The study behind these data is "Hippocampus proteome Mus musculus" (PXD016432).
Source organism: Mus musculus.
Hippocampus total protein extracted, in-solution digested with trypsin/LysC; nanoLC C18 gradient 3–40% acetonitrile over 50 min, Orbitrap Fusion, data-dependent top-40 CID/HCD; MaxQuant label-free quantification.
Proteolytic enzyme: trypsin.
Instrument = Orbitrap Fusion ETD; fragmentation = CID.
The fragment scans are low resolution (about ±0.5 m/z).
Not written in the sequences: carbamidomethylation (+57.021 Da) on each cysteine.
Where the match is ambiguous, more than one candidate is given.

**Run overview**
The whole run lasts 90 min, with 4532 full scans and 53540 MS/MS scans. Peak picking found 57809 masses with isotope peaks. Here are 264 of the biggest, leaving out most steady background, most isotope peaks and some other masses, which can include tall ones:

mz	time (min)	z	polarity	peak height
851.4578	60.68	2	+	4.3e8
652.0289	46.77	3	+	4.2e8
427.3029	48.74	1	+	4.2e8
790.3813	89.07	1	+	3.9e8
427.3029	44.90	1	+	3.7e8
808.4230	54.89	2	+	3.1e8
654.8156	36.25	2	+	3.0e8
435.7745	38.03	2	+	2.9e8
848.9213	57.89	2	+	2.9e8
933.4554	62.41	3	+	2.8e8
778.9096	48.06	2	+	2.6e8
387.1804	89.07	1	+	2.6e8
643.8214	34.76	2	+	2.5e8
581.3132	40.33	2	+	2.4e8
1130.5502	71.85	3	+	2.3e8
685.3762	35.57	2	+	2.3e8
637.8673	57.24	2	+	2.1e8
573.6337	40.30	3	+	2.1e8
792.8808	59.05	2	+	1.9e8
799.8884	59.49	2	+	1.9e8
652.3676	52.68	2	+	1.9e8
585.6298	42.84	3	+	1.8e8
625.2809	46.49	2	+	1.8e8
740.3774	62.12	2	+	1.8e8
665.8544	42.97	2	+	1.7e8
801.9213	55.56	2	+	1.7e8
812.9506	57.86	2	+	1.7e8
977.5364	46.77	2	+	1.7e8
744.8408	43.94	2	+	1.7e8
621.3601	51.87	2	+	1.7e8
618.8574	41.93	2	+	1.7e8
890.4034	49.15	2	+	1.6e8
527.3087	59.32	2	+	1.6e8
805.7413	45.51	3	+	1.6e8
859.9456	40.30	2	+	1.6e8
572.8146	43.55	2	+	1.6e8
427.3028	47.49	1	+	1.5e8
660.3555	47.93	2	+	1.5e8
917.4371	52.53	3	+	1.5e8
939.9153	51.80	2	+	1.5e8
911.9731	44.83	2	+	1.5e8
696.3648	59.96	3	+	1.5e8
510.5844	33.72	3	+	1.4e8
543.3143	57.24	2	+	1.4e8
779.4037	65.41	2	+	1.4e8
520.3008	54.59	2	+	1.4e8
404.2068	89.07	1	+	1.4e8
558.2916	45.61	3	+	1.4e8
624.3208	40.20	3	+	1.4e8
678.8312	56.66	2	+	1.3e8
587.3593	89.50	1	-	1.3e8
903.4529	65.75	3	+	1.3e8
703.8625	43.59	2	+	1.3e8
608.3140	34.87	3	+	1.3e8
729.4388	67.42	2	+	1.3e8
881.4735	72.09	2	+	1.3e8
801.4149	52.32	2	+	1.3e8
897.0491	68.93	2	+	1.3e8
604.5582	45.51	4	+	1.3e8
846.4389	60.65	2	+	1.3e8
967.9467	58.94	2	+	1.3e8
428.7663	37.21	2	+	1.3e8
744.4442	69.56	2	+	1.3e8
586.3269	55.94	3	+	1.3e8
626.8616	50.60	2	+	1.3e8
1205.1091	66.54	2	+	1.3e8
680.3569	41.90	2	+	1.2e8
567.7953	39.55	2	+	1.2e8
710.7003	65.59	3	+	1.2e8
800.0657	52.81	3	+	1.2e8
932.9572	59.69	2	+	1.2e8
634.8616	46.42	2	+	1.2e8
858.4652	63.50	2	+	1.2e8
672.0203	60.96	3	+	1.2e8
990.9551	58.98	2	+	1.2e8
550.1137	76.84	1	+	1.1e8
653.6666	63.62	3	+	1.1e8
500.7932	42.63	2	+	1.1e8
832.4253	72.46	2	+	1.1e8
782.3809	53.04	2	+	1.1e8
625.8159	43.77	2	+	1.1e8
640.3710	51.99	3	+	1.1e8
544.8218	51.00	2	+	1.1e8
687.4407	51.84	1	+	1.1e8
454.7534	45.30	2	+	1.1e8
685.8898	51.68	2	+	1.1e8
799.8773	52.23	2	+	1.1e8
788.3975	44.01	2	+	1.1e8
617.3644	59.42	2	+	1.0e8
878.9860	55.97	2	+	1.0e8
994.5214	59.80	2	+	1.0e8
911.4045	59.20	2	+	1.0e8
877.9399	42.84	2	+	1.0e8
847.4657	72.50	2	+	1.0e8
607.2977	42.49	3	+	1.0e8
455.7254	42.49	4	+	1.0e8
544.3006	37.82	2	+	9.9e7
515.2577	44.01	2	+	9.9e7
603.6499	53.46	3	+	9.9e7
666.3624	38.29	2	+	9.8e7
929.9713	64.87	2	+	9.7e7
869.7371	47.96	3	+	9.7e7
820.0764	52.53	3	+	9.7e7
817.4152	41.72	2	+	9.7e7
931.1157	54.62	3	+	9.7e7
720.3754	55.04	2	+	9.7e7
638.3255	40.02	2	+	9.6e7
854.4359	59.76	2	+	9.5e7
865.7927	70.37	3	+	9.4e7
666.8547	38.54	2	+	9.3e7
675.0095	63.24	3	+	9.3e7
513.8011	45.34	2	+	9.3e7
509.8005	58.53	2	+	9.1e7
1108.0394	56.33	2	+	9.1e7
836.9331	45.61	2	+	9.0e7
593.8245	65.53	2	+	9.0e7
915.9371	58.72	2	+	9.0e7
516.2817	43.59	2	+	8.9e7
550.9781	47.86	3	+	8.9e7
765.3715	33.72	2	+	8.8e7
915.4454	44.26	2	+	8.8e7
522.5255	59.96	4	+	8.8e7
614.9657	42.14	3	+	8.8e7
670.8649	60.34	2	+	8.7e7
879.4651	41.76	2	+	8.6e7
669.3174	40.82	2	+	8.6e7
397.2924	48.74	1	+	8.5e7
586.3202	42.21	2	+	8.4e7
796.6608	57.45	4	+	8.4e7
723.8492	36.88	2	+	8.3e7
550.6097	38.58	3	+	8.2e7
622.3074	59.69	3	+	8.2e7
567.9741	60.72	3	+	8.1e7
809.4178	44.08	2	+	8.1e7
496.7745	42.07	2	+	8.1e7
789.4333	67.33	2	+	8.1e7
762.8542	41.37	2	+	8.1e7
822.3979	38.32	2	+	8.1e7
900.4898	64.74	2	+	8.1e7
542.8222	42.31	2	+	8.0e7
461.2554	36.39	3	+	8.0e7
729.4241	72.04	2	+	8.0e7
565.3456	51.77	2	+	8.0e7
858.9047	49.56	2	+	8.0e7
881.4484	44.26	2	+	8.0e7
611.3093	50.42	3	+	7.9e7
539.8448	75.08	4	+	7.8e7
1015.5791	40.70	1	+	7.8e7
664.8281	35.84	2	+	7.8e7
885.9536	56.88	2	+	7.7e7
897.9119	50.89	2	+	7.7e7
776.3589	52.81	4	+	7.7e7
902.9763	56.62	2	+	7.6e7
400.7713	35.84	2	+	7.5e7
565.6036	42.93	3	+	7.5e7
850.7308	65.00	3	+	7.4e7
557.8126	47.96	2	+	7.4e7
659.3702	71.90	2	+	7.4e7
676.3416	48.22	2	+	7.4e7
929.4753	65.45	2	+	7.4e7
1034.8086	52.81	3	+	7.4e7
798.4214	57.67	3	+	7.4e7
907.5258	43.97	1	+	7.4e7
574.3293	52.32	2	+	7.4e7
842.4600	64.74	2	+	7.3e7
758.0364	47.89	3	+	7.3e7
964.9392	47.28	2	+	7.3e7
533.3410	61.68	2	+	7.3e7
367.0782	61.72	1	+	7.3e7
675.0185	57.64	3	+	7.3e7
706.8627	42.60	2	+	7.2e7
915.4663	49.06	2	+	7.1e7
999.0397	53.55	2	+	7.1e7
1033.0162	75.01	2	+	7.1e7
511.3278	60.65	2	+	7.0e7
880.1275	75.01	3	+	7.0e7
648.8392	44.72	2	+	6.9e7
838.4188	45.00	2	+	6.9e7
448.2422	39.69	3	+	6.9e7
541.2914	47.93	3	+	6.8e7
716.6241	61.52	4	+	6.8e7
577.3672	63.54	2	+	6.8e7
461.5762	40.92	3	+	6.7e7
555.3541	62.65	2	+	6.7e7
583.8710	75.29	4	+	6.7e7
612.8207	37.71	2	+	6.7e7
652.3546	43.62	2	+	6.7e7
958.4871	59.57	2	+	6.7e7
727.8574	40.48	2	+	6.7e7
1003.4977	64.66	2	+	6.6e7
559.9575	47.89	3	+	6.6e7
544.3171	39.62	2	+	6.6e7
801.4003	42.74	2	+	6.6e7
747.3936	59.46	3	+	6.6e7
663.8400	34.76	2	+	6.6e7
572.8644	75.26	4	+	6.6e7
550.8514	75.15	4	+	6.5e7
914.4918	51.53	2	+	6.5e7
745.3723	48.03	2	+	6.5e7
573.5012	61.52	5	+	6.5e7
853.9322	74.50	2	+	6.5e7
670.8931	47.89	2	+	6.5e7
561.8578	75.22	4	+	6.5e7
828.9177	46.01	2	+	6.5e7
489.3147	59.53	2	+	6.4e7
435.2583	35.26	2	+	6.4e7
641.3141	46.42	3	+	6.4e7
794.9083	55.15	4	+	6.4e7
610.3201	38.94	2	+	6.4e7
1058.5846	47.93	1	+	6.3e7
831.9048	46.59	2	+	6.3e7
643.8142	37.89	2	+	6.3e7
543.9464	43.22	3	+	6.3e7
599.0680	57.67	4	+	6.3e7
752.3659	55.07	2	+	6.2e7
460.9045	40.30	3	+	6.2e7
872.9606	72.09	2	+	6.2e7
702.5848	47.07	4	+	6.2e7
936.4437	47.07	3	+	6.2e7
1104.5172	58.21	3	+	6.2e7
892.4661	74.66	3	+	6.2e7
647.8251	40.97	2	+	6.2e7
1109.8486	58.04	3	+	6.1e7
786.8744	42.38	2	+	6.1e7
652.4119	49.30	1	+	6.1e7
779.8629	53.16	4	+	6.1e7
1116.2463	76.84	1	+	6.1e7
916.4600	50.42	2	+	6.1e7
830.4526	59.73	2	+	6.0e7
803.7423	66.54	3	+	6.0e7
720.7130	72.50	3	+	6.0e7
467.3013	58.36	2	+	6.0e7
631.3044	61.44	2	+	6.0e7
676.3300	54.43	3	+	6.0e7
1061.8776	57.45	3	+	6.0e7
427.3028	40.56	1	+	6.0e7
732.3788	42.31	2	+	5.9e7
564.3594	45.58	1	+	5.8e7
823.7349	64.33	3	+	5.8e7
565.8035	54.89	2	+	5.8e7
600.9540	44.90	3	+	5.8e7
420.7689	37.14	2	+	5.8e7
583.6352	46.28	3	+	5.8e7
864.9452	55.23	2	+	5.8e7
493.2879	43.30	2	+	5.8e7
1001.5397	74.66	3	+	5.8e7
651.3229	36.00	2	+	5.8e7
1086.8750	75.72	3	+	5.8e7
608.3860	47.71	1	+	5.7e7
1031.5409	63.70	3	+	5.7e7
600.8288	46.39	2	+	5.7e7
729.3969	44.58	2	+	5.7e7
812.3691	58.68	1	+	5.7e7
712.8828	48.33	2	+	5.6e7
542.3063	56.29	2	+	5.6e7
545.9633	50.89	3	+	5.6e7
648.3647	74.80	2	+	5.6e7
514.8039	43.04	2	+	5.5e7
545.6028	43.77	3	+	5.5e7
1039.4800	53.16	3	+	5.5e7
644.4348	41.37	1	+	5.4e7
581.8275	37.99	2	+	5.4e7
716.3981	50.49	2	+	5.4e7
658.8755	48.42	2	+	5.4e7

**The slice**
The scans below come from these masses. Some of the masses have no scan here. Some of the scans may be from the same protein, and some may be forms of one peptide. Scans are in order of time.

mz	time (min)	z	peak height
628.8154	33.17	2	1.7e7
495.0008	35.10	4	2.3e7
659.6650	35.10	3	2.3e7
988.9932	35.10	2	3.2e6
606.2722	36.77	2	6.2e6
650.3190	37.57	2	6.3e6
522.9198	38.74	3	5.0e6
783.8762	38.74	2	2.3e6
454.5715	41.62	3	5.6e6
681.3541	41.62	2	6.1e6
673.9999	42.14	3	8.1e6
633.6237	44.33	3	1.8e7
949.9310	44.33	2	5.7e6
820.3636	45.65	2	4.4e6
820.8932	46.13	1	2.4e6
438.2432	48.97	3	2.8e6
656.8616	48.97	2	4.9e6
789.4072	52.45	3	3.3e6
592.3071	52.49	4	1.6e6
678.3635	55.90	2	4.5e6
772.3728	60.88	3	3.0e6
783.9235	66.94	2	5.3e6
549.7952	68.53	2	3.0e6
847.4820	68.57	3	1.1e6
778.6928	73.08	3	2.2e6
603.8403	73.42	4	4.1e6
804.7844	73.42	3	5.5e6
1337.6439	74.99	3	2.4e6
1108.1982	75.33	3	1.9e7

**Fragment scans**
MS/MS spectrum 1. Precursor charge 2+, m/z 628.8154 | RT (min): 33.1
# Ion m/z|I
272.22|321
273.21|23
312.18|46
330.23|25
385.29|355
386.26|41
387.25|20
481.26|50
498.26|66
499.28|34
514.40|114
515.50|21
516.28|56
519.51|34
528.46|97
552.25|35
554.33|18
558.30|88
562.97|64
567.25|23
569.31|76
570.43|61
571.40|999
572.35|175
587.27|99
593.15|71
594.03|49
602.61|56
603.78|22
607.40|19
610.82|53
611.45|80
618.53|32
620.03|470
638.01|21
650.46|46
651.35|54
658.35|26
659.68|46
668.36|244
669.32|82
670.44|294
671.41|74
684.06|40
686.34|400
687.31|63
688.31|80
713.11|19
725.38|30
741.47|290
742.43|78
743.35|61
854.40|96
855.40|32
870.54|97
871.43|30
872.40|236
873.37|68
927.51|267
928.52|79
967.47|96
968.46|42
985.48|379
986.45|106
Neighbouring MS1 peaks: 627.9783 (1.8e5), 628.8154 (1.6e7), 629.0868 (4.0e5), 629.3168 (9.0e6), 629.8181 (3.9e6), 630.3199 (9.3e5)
ID: GGSQGEAVGELPR
Probability: 99%
Peak labels: 272.22 -> y2, 385.29 -> y3, 514.40 -> y4, 571.40 -> y5, 670.44 -> y6, 741.47 -> y7, 870.54 -> y8, 927.51 -> y9, 528.46 -> y10++, 330.23 -> b4, 516.28 -> b6, 587.27 -> b7, 686.34 -> b8, 743.35 -> b9, 872.40 -> b10, 985.48 -> b11, 554.33 -> y5-NH3, 312.18 -> b4-H2O, 498.26 -> b6-H2O, 569.31 -> b7-H2O, 668.36 -> b8-H2O, 725.38 -> b9-H2O, 854.40 -> b10-H2O, 967.47 -> b11-H2O, 658.35 -> a8, 620.03 -> precursor-H2O++, 386.26 -> y3 13C, 515.50 -> y4 13C, 572.35 -> y5 13C, 671.41 -> y6 13C, 687.31 -> b8 13C, 742.43 -> y7 13C, 871.43 -> y8 13C, 873.37 -> b10 13C, 928.52 -> y9 13C, 986.45 -> b11 13C

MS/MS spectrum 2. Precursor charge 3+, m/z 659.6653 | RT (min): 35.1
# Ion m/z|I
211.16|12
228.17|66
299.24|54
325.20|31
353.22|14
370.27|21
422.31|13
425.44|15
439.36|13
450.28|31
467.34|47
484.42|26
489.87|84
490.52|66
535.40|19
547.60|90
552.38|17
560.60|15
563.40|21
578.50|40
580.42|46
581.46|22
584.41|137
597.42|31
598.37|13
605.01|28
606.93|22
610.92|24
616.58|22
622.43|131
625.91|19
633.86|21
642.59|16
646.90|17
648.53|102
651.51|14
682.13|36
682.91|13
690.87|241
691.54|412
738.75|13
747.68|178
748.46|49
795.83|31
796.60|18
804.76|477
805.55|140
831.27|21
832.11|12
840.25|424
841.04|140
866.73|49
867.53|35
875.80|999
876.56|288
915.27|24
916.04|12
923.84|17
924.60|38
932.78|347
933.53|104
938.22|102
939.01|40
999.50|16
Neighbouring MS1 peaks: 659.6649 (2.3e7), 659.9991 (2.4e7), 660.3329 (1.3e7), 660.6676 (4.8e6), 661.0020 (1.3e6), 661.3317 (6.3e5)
ID: INAANIATDDERDKFAGR
Probability: 99%
Peak labels: 450.28 -> y4, 489.87 -> y8++, 547.60 -> y9++, 605.01 -> y10++, 690.87 -> y12++, 747.68 -> y13++, 804.76 -> y14++, 840.25 -> y15++, 875.80 -> y16++, 584.41 -> y16+++, 932.78 -> y17++, 622.43 -> y17+++, 228.17 -> b2, 299.24 -> b3, 370.27 -> b4, 484.42 -> b5, 597.42 -> b6, 999.50 -> b10, 598.37 -> b6 13C

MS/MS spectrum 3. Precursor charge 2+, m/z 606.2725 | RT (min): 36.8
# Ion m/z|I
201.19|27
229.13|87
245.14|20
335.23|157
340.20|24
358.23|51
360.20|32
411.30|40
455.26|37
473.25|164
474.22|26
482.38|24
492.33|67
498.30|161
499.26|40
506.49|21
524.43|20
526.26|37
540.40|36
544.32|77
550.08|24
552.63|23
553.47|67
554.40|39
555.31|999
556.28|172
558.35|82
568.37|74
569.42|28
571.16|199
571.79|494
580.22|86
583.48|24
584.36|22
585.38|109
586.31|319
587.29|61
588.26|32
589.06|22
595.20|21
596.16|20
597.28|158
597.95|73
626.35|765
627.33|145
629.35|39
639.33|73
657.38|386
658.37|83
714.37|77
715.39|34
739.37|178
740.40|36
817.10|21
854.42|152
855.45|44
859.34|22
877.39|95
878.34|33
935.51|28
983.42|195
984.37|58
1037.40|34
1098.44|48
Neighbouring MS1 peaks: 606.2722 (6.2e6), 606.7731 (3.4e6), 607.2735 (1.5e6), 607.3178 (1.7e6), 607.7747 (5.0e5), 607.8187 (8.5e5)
ID: LDEDLAGYCR
Probability: 99%
Peak labels: 335.23 -> y2, 498.30 -> y3, 555.31 -> y4, 626.35 -> y5, 739.37 -> y6, 854.42 -> y7, 983.42 -> y8, 492.33 -> y8++, 1098.44 -> y9, 229.13 -> b2, 358.23 -> b3, 473.25 -> b4, 586.31 -> b5, 657.38 -> b6, 714.37 -> b7, 877.39 -> b8, 1037.40 -> b9, 340.20 -> b3-H2O, 455.26 -> b4-H2O, 568.37 -> b5-H2O, 639.33 -> b6-H2O, 859.34 -> b8-H2O, 201.19 -> a2, 558.35 -> a5, 629.35 -> a6, 597.28 -> precursor-H2O++, 474.22 -> b4 13C, 499.26 -> y3 13C, 556.28 -> y4 13C, 569.42 -> b5-H2O 13C, 587.29 -> b5 13C, 627.33 -> y5 13C, 658.37 -> b6 13C, 715.39 -> b7 13C, 740.40 -> y6 13C, 855.45 -> y7 13C, 878.34 -> b8 13C, 984.37 -> y8 13C

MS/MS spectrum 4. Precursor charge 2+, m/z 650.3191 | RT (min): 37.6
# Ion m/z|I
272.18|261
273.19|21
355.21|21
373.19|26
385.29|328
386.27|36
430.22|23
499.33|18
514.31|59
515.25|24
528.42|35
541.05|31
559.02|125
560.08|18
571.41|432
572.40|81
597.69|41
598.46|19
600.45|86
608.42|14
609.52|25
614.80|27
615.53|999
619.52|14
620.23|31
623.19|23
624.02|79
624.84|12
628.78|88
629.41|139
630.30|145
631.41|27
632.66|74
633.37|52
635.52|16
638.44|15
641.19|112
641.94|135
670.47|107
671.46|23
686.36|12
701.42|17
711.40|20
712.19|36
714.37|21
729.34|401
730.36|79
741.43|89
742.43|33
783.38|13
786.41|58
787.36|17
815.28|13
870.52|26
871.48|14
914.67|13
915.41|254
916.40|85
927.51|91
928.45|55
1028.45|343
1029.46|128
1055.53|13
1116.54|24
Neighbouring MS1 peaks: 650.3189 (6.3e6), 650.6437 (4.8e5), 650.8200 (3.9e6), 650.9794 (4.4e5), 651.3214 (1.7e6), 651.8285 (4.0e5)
Compared with scan 1, this peptide measures about 43.01 Da heavier. Recurring here: that scan's y3, y4, y5, y6, y7, y8, y9 and y10++. Shifted by that mass: that scan's b4 to 373.19, b7 to 630.30, b8 to 729.34, b9 to 786.41, b10 to 915.41.
ID: (carb)-GGSQGEAVGELPR
Probability: 90%
Peak labels: 272.18 -> y2, 385.29 -> y3, 514.31 -> y4, 571.41 -> y5, 670.47 -> y6, 741.43 -> y7, 870.52 -> y8, 927.51 -> y9, 528.42 -> y10++, 600.45 -> y12++, 373.19 -> b4, 430.22 -> b5, 630.30 -> b7, 729.34 -> b8, 786.41 -> b9, 915.41 -> b10, 1028.45 -> b11, 355.21 -> b4-H2O, 711.40 -> b8-H2O, 641.19 -> precursor-H2O++, 386.27 -> y3 13C, 515.25 -> y4 13C, 572.40 -> y5 13C, 631.41 -> b7 13C, 671.46 -> y6 13C, 730.36 -> b8 13C, 742.43 -> y7 13C, 787.36 -> b9 13C, 871.48 -> y8 13C, 916.40 -> b10 13C, 928.45 -> y9 13C, 1029.46 -> b11 13C

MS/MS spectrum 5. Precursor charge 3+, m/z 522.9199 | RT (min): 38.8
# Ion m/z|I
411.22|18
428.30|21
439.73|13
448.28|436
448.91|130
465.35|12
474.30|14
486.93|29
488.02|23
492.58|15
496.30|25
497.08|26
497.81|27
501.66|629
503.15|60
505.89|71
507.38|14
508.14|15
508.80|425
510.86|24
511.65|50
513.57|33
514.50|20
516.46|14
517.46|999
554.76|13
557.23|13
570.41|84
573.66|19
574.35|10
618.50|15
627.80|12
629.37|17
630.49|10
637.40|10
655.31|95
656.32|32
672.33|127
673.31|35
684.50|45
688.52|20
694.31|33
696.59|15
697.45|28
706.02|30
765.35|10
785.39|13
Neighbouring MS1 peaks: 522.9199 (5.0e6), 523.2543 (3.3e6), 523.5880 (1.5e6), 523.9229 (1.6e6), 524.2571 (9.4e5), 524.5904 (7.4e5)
ID: (carb)-RLDEDLAGYCRR
Probability: 85%
Peak labels: 448.28 -> y7++, 505.89 -> y8++, 570.41 -> y9++, 684.50 -> y11++, 428.30 -> b3, 672.33 -> b5, 694.31 -> y5-NH3, 655.31 -> b5-NH3, 656.32 -> b5-NH3 13C, 673.31 -> b5 13C

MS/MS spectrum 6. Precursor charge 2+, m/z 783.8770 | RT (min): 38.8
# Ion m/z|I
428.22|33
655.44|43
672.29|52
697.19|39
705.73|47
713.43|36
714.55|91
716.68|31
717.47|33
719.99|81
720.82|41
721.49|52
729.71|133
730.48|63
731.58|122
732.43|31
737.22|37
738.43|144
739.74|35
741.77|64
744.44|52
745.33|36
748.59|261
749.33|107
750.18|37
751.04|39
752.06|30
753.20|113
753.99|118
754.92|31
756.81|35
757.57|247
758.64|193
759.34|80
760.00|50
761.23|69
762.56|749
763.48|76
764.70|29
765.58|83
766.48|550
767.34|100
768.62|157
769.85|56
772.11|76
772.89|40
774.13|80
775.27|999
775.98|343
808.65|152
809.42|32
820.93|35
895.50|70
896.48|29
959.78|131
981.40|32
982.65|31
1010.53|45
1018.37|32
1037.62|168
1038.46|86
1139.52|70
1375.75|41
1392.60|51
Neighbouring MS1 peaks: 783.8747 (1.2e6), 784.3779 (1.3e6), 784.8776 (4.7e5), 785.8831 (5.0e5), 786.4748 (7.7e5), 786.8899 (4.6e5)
ID: (carb)-RLDEDLAGYCRR
Probability: 35%
Peak labels: 1010.53 -> y8, 1139.52 -> y9, 428.22 -> b3, 672.29 -> b5, 1392.60 -> b11, 655.44 -> b5-NH3, 1375.75 -> b11-NH3, 775.27 -> precursor-H2O++

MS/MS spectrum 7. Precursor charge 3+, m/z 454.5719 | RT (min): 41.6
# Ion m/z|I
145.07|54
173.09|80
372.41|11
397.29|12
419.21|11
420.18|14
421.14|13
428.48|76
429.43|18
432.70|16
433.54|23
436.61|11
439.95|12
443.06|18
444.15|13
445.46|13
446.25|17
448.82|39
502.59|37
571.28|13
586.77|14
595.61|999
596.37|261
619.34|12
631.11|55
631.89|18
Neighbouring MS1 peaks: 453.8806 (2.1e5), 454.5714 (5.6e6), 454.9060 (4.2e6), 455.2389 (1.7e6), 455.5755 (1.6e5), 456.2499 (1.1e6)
ID: TAWRLDCAQLK
Probability: 90%
Peak labels: 502.59 -> y8++, 595.61 -> y9++, 631.11 -> y10++, 173.09 -> b2, 145.07 -> a2, 448.82 -> precursor-H2O+++

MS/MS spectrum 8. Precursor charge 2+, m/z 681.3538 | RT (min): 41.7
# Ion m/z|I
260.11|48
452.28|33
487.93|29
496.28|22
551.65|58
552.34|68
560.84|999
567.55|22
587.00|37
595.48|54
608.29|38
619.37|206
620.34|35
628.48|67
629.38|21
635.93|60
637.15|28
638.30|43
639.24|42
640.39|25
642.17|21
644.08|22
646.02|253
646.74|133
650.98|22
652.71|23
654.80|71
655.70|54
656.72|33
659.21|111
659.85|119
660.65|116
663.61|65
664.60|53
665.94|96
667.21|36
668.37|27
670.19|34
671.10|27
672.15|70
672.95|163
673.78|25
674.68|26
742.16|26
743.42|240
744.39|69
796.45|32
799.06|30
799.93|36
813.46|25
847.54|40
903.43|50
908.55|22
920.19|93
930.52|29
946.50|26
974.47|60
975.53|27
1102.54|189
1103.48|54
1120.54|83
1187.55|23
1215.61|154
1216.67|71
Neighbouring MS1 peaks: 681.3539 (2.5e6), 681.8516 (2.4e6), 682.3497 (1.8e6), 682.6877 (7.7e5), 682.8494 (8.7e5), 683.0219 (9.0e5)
ID: TAWRLDCAQLK
Probability: 99%
Peak labels: 260.11 -> y2, 619.37 -> y5, 847.54 -> y7, 628.48 -> b5, 743.42 -> b6, 903.43 -> b7, 974.47 -> b8, 1102.54 -> b9, 1215.61 -> b10, 946.50 -> a8, 620.34 -> y5 13C, 629.38 -> b5 13C, 744.39 -> b6 13C, 975.53 -> b8 13C, 1103.48 -> b9 13C, 1216.67 -> b10 13C

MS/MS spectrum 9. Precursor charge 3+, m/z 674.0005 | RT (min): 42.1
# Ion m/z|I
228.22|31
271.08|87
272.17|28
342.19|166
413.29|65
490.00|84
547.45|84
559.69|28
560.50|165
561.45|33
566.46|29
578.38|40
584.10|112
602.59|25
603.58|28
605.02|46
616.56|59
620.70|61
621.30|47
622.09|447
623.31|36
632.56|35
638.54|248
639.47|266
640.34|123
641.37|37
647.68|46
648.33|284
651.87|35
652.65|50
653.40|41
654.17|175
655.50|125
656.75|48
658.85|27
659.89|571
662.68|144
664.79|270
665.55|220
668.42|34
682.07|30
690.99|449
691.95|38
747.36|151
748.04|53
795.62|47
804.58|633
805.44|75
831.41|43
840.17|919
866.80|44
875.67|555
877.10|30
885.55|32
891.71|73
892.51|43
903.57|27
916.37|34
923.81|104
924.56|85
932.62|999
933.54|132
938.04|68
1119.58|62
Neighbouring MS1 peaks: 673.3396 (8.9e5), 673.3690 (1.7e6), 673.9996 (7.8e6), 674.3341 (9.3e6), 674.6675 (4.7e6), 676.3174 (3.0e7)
Relative to scan 2, the neutral mass is about 43.01 Da heavier. Recurring here: that scan's y12++, y13++, y14++, y15++, y16++, y16+++, y17++ and y17+++. Shifted by that mass: that scan's b2 to 271.08, b3 to 342.19, b4 to 413.29.
ID: (carb)-INAANIATDDERDKFAGR
Probability: 85%
Peak labels: 578.38 -> y5, 490.00 -> y8++, 547.45 -> y9++, 605.02 -> y10++, 690.99 -> y12++, 747.36 -> y13++, 804.58 -> y14++, 840.17 -> y15++, 875.67 -> y16++, 584.10 -> y16+++, 932.62 -> y17++, 622.09 -> y17+++, 271.08 -> b2, 342.19 -> b3, 413.29 -> b4, 664.79 -> b12++, 560.50 -> y15+++ or y5-H2O, 655.50 -> y11++ or b12-H2O++, 923.81 -> b17++ or y17-H2O++

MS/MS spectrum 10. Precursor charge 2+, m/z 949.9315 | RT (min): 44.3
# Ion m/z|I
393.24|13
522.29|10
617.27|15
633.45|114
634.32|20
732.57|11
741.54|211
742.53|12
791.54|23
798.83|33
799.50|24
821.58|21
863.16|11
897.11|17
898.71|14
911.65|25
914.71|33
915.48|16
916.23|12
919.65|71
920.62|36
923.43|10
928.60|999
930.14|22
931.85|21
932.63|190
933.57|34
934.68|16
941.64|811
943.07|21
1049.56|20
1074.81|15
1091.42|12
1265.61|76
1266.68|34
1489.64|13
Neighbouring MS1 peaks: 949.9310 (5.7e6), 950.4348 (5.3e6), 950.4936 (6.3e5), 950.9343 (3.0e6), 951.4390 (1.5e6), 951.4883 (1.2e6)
ID: (carb)-MKDTDSEEEIREAFR
Probability: 85%
Peak labels: 393.24 -> y3, 522.29 -> y4, 791.54 -> y6, 1265.61 -> y10, 633.45 -> y10++, 741.54 -> y12++, 798.83 -> y13++, 634.32 -> b5, 617.27 -> b5-NH3, 1091.42 -> b9-NH3, 1489.64 -> b12-NH3, 1266.68 -> y10 13C

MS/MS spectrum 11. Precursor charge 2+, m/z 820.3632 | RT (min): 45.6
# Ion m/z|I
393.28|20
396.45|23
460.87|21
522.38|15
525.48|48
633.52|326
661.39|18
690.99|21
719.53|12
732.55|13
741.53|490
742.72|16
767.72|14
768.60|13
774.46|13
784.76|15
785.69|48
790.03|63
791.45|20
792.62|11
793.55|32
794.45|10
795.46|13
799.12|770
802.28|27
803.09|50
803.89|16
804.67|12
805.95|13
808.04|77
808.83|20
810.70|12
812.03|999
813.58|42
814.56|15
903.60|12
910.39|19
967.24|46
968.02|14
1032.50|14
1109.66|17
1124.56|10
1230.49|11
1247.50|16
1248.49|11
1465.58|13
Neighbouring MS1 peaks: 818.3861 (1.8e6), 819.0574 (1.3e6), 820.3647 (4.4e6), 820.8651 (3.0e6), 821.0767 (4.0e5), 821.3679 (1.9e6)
ID: (carb)-DTDSEEEIREAFR
Probability: 85%
Peak labels: 396.45 -> y6++, 460.87 -> y7++, 525.48 -> y8++, 633.52 -> y10++, 690.99 -> y11++, 741.53 -> y12++

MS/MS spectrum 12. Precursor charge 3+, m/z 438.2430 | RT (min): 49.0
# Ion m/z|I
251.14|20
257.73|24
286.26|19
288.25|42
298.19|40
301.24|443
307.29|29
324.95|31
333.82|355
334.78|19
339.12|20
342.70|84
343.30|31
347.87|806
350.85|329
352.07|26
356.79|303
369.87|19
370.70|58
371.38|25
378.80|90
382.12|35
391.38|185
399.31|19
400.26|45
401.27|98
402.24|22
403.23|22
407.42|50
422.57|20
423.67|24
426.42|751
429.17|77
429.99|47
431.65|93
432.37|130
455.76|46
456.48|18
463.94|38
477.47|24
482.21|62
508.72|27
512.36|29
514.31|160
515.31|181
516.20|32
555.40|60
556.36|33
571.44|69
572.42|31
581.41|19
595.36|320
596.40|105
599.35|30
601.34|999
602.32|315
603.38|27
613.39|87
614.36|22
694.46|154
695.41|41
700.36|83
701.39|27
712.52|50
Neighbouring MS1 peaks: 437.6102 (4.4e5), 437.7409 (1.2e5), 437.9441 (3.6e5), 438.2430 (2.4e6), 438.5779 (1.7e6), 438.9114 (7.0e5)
ID: EKLELVSYFGK
Probability: 99%
Peak labels: 514.31 -> y4, 601.34 -> y5, 301.24 -> y5++, 700.36 -> y6, 350.85 -> y6++, 613.39 -> b5, 712.52 -> b6, 356.79 -> b6++, 400.26 -> b7++, 595.36 -> b5-H2O, 694.46 -> b6-H2O, 347.87 -> b6-H2O++, 391.38 -> b7-H2O++, 343.30 -> a3, 432.37 -> precursor-H2O+++, 596.40 -> b5-H2O 13C, 602.32 -> y5 13C, 614.36 -> b5 13C, 701.39 -> y6 13C

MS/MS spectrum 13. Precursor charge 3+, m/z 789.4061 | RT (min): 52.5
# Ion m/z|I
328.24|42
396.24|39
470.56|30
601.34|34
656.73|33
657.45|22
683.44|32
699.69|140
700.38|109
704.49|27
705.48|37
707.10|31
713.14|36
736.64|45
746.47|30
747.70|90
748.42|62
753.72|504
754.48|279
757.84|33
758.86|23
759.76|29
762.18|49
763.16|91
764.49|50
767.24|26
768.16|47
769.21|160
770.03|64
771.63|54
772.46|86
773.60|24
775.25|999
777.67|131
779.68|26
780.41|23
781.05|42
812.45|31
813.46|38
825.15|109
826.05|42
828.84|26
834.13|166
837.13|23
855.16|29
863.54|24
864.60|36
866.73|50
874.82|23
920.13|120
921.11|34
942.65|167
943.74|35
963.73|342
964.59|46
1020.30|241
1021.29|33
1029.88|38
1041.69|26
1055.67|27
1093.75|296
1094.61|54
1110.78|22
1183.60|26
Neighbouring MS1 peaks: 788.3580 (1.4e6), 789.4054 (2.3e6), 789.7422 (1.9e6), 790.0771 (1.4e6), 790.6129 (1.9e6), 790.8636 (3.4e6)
ID: (carb)-HFISGDEPKEKLELVSYFGK
Probability: 85%
Peak labels: 601.34 -> y5, 813.46 -> y7, 942.65 -> y8, 1055.67 -> y9, 920.13 -> y16++, 963.73 -> y17++, 1020.30 -> y18++, 1093.75 -> y19++, 328.24 -> b2, 777.67 -> b13++, 1110.78 -> b19++, 700.38 -> y6 or b6, 825.15 -> b14-H2O++ or y14-H2O++, 834.13 -> y14++ or b14++, 943.74 -> y8 13C

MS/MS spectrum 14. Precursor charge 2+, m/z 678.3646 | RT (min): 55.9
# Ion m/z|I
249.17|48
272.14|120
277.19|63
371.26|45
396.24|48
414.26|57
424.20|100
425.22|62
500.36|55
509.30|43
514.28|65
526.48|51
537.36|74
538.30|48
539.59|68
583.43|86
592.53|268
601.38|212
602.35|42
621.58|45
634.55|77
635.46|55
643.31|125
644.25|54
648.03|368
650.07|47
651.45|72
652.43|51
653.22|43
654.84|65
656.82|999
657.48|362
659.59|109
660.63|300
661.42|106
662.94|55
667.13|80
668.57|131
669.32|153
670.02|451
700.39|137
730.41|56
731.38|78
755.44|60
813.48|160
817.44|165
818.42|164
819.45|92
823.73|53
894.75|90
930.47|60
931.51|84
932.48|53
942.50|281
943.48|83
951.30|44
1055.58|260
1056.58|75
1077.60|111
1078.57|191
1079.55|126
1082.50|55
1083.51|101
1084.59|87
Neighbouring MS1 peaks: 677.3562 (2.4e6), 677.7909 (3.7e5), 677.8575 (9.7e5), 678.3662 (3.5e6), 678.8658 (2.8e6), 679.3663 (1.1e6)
Relative to scan 12, this peptide measures about 43.01 Da heavier. The peaks in common include scan 12's y4, y5 and y6. Shifted by that mass: scan 12's b6 to 755.44.
ID: (carb)-EKLELVSYFGK
Probability: 85%
Peak labels: 514.28 -> y4, 601.38 -> y5, 700.39 -> y6, 813.48 -> y7, 942.50 -> y8, 1055.58 -> y9, 592.53 -> y10++, 414.26 -> b3, 755.44 -> b6, 396.24 -> b3-H2O, 669.32 -> precursor-H2O++, 602.35 -> y5 13C, 943.48 -> y8 13C, 1056.58 -> y9 13C

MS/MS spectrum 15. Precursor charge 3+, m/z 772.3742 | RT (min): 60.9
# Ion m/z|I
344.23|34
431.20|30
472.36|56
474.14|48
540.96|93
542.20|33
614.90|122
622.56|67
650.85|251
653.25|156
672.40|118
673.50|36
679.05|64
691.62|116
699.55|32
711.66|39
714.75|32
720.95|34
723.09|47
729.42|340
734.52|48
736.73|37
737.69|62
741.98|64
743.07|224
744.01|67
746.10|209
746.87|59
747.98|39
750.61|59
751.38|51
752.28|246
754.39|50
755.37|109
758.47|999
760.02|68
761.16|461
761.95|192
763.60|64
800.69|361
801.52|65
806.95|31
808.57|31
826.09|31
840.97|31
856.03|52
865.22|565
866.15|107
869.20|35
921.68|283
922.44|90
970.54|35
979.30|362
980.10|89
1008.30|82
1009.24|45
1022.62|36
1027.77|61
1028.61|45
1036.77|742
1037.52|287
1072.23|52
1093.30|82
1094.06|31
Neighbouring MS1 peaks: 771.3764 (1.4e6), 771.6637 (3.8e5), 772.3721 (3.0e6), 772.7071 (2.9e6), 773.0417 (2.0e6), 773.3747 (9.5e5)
ID: (carb)-SIDDLEDQLYHQLEQNRR
Probability: 80%
Peak labels: 540.96 -> y8++, 622.56 -> y9++, 679.05 -> y10++, 743.07 -> y11++, 800.69 -> y12++, 865.22 -> y13++, 921.68 -> y14++, 614.90 -> y14+++, 979.30 -> y15++, 653.25 -> y15+++, 1036.77 -> y16++, 691.62 -> y16+++, 1093.30 -> y17++, 729.42 -> y17+++, 474.14 -> b4

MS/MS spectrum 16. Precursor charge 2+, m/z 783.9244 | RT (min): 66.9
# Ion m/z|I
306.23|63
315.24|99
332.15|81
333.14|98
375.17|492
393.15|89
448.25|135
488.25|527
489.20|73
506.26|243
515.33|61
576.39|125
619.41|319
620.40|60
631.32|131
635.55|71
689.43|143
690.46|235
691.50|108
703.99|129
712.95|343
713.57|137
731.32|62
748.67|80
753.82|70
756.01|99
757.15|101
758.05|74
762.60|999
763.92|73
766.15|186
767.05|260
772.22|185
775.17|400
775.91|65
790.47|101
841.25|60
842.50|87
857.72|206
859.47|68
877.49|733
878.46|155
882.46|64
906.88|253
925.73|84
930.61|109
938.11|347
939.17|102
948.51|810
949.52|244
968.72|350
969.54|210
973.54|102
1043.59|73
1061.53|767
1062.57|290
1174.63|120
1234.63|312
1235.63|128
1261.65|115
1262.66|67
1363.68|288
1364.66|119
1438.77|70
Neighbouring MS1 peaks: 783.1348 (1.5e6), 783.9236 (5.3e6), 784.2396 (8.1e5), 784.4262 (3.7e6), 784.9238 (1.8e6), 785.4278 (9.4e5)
ID: (carb)-VYSILASTLKDEGK
Probability: 90%
Peak labels: 333.14 -> y3, 448.25 -> y4, 576.39 -> y5, 689.43 -> y6, 790.47 -> y7, 877.49 -> y8, 948.51 -> y9, 1061.53 -> y10, 1174.63 -> y11, 1261.65 -> y12, 631.32 -> y12++, 712.95 -> y13++, 306.23 -> b2, 393.15 -> b3, 506.26 -> b4, 619.41 -> b5, 690.46 -> b6, 1234.63 -> b11, 1363.68 -> b12, 315.24 -> y3-H2O, 859.47 -> y8-H2O, 1043.59 -> y10-H2O, 703.99 -> y13-H2O++, 375.17 -> b3-H2O, 488.25 -> b4-H2O, 973.54 -> b9-H2O, 775.17 -> precursor-H2O++, 620.40 -> b5 13C, 691.50 -> b6 13C, 949.52 -> y9 13C, 1062.57 -> y10 13C, 1235.63 -> b11 13C, 1262.66 -> y12 13C, 1364.66 -> b12 13C

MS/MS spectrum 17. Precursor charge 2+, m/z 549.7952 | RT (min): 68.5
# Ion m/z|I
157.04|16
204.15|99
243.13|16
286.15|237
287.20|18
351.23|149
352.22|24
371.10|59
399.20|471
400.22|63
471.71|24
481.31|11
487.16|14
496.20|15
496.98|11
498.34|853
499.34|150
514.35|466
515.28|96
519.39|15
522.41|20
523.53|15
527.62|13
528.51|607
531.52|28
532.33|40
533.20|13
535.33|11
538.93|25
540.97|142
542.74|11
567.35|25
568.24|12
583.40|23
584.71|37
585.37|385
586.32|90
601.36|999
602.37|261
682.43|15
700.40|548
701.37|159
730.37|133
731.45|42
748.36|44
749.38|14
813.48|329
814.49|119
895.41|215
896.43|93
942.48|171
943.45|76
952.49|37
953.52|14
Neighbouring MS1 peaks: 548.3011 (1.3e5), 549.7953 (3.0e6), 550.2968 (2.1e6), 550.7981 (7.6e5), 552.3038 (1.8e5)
Relative to scan 14, the neutral mass is about 257.14 Da lighter. Recurring here: scan 14's y4, y5, y6, y7 and y8. Shifted by that mass: that scan's b6 to 498.34 (b4 here).
ID: (carb)-LELVSYFGK
Probability: 90%
Peak labels: 204.15 -> y2, 351.23 -> y3, 514.35 -> y4, 601.36 -> y5, 700.40 -> y6, 813.48 -> y7, 942.48 -> y8, 471.71 -> y8++, 286.15 -> b2, 399.20 -> b3, 498.34 -> b4, 585.37 -> b5, 748.36 -> b6, 895.41 -> b7, 952.49 -> b8, 583.40 -> y5-H2O, 567.35 -> b5-H2O, 730.37 -> b6-H2O, 540.97 -> precursor-H2O++, 352.22 -> y3 13C, 400.22 -> b3 13C, 499.34 -> b4 13C, 515.28 -> y4 13C, 568.24 -> b5-H2O 13C, 586.32 -> b5 13C, 602.37 -> y5 13C, 701.37 -> y6 13C, 731.45 -> b6-H2O 13C, 749.38 -> b6 13C, 814.49 -> y7 13C, 896.43 -> b7 13C, 943.45 -> y8 13C, 953.52 -> b8 13C

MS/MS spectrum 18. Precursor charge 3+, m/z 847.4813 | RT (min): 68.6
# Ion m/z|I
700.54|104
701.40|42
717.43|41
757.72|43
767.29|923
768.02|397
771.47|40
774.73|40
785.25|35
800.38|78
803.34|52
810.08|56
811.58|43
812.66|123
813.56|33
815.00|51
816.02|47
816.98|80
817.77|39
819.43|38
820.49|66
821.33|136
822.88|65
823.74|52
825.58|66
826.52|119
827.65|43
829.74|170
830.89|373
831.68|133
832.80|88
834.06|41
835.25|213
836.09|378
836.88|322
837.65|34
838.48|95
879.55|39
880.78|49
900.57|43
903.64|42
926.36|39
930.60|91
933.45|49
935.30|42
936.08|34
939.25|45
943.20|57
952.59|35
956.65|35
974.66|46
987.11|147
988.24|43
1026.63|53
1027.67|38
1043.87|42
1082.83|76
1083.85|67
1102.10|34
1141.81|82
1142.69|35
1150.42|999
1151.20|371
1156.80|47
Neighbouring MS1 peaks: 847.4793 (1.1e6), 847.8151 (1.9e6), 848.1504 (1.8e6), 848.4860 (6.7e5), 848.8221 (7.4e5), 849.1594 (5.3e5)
ID: LKPGLEKDFLPLYFGWFLTKK
Probability: 90%
Peak labels: 879.55 -> y7, 700.54 -> y11++, 830.89 -> y13++, 1150.42 -> y19++, 767.29 -> y19+++

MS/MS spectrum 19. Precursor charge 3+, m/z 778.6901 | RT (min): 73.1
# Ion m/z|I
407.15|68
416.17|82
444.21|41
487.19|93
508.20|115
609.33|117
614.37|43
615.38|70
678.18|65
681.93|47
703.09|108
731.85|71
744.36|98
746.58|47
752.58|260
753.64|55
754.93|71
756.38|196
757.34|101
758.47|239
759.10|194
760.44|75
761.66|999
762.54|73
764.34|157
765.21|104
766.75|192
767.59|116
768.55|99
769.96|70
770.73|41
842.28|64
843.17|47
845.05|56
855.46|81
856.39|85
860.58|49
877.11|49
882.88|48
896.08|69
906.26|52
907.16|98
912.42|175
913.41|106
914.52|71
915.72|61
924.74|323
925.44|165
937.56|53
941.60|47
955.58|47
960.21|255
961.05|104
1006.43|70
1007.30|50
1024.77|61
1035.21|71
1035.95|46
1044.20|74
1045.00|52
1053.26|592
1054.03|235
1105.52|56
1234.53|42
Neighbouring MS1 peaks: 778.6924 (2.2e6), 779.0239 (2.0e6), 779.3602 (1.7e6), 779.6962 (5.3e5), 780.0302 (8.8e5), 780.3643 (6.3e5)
ID: (carb)-WGEAGAEYVVESTGVFTTMEK
Probability: 85%
Peak labels: 407.15 -> y3, 508.20 -> y4, 609.33 -> y5, 756.38 -> y6, 855.46 -> y7, 912.42 -> y8, 860.58 -> y15++, 896.08 -> y16++, 924.74 -> y17++, 960.21 -> y18++, 1053.26 -> y20++, 416.17 -> b3, 487.19 -> b4, 744.36 -> b7, 1006.43 -> b9, 1105.52 -> b10, 1234.53 -> b11, 703.09 -> b13-H2O++, 757.34 -> y6 13C, 913.41 -> y8 13C, 1007.30 -> b9 13C

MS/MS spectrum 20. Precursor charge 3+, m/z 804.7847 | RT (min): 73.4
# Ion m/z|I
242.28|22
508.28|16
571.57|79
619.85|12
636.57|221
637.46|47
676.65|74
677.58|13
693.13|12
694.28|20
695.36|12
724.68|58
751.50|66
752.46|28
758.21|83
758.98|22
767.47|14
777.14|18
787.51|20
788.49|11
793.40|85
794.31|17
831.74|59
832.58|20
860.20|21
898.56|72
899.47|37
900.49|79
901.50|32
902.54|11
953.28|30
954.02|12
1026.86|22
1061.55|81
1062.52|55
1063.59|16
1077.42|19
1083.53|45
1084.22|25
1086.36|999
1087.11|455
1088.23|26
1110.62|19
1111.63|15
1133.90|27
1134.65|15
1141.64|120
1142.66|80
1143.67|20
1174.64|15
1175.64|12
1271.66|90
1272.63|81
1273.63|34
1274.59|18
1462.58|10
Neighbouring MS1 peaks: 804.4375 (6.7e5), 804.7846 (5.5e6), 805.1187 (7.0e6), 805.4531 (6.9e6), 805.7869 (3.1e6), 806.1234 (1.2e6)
Against scan 18, the neutral mass is about 128.09 Da lighter. Moved by the same mass, divided by the ion's charge: that scan's y7 to 751.50 (y6 here), y11++ to 636.57 (y10++ here), y19++ to 1086.36 (y18++ here), y19+++ to 724.68 (y18+++ here).
ID: LKPGLEKDFLPLYFGWFLTK
Probability: 99%
Peak labels: 508.28 -> y4, 751.50 -> y6, 898.56 -> y7, 1061.55 -> y8, 1174.64 -> y9, 1271.66 -> y10, 636.57 -> y10++, 1086.36 -> y18++, 724.68 -> y18+++, 242.28 -> b2, 1141.64 -> b10, 571.57 -> b10++, 676.65 -> b12++, 758.21 -> b13++, 831.74 -> b14++, 860.20 -> b15++, 953.28 -> b16++, 1026.86 -> b17++, 1133.90 -> b19++, 752.46 -> y6 13C, 899.47 -> y7 13C, 1062.52 -> y8 13C, 1142.66 -> b10 13C, 1175.64 -> y9 13C, 1272.63 -> y10 13C

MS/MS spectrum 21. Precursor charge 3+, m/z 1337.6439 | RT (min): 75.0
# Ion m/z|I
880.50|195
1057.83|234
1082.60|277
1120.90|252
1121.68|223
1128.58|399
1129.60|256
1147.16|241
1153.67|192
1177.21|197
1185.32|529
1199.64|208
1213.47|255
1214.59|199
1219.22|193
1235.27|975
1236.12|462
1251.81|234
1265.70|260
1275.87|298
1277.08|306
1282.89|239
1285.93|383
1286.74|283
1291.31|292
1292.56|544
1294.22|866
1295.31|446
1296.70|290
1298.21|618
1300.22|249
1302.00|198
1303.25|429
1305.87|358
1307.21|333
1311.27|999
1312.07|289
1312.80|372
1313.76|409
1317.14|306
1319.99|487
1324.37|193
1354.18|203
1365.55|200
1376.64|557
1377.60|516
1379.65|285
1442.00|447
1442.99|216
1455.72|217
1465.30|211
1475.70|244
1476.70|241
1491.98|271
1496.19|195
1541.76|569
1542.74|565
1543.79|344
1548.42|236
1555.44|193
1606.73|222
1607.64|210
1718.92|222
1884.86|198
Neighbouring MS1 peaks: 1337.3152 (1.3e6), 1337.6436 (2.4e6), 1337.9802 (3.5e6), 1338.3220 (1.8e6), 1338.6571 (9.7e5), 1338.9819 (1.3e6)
ID: AAICSGKVEIVAIN(deam)DPFIDLNYMVYMFQYDSTHGK
Probability: 65%
Other candidates: AAICSGKVEIVAINDPFIDLNYMVYMFQYDSTHGK as its M+1 isotope (10%); AAICSGKVEIVAINDPFIDLN(deam)YMVYMFQYDSTHGK (10%)
Peak labels under the best match: 1082.60 -> y9, 1213.47 -> y10, 1376.64 -> y11, 1475.70 -> y12, 1606.73 -> y13, 1235.27 -> y20++, 1292.56 -> y21++, 1442.00 -> y24++, 1491.98 -> y25++, 1548.42 -> y26++, 1128.58 -> b11, 1199.64 -> b12, 1312.80 -> b13, 1465.30 -> b26++, 1129.60 -> b11 13C, 1214.59 -> y10 13C, 1377.60 -> y11 13C, 1476.70 -> y12 13C, 1607.64 -> y13 13C

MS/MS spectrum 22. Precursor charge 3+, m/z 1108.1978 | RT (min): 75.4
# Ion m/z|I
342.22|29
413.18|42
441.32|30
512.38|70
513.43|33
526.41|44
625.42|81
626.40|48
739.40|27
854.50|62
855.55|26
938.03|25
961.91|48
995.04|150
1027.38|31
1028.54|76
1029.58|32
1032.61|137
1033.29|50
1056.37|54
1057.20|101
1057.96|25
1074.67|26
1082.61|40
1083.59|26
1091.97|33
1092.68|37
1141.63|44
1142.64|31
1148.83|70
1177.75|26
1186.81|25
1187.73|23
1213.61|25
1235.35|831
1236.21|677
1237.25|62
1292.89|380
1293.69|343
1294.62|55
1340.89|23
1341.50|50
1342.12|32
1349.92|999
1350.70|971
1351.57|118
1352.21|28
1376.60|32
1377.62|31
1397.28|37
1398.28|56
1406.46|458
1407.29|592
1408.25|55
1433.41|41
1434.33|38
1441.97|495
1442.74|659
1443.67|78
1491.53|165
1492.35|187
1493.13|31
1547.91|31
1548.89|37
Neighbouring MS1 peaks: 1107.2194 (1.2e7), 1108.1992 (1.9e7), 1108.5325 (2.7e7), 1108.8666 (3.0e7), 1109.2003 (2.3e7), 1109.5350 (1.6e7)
ID: VEIVAINDPFIDLNYMVYMFQYDSTHGK
Probability: 90%
Peak labels: 1082.61 -> y9, 1213.61 -> y10, 1376.60 -> y11, 1186.81 -> y19++, 1235.35 -> y20++, 1292.89 -> y21++, 1349.92 -> y22++, 1406.46 -> y23++, 1441.97 -> y24++, 1491.53 -> y25++, 1547.91 -> y26++, 1032.61 -> y26+++, 342.22 -> b3, 441.32 -> b4, 512.38 -> b5, 625.42 -> b6, 739.40 -> b7, 854.50 -> b8, 513.43 -> b5 13C, 855.55 -> b8 13C, 1083.59 -> y9 13C, 1377.62 -> y11 13C

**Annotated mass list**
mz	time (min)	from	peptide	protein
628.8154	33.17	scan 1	GGSQGEAVGELPR	Cnp
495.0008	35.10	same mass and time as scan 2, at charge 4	INAANIATDDERDKFAGR	Atp1b2
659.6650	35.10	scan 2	INAANIATDDERDKFAGR	Atp1b2
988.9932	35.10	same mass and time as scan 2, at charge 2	INAANIATDDERDKFAGR	Atp1b2
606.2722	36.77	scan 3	LDEDLAGYCR	Cnp
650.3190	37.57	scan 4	(carb)-GGSQGEAVGELPR	Cnp
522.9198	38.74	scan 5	(carb)-RLDEDLAGYCRR	Cnp
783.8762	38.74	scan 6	(carb)-RLDEDLAGYCRR (only a guess)	Cnp, if the peptide is right
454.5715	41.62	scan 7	TAWRLDCAQLK	Cnp
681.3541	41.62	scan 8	TAWRLDCAQLK	Cnp
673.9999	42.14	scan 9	(carb)-INAANIATDDERDKFAGR	Atp1b2
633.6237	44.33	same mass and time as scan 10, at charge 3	(carb)-MKDTDSEEEIREAFR	Calm1 (or a close relative)
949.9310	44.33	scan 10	(carb)-MKDTDSEEEIREAFR	Calm1 (or a close relative)
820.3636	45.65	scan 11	(carb)-DTDSEEEIREAFR	Calm1 (or a close relative)
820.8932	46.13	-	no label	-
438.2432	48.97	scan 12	EKLELVSYFGK	Cnp
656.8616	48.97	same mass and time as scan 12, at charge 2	EKLELVSYFGK	Cnp
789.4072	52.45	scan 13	(carb)-HFISGDEPKEKLELVSYFGK	Cnp
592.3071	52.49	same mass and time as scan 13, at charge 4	(carb)-HFISGDEPKEKLELVSYFGK	Cnp
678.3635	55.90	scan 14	(carb)-EKLELVSYFGK	Cnp
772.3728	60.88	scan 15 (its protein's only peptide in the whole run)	(carb)-SIDDLEDQLYHQLEQNRR (uncertain)	Tpm1, if the peptide is right (rests on one peptide)
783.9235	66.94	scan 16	(carb)-VYSILASTLKDEGK	Wdr1
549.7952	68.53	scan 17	(carb)-LELVSYFGK	Cnp
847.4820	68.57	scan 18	LKPGLEKDFLPLYFGWFLTKK	Cnp
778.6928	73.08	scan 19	(carb)-WGEAGAEYVVESTGVFTTMEK	Gapdh
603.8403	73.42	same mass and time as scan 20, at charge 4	LKPGLEKDFLPLYFGWFLTK	Cnp
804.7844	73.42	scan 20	LKPGLEKDFLPLYFGWFLTK	Cnp
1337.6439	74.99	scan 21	AAICSGKVEIVAIN(deam)DPFIDLNYMVYMFQYDSTHGK (modification uncertain)	Gapdh
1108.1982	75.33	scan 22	VEIVAINDPFIDLNYMVYMFQYDSTHGK	Gapdh

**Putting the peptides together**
- Scans 1, 3, 4, 5, 7, 8, 12, 13, 14, 17, 18 and 20: 9 peptides of 2',3'-cyclic-nucleotide 3'-phosphodiesterase (Cnp, P16330). These scans cover residues 102-113, 151-161, 176-196, 224-243 and 356-368 of its 420 residues. Scan 6 may belong here too.
- Scans 10 and 11: 2 peptides of Calmodulin-1 (Calm1, P0DP26). These scans cover residues 77-91 of its 149 residues. Each could also come from a close relative.
- Scans 19, 21 and 22: 3 peptides of Glyceraldehyde-3-phosphate dehydrogenase (Gapdh, P16858). These scans cover residues 19-53 and 85-105 of its 333 residues.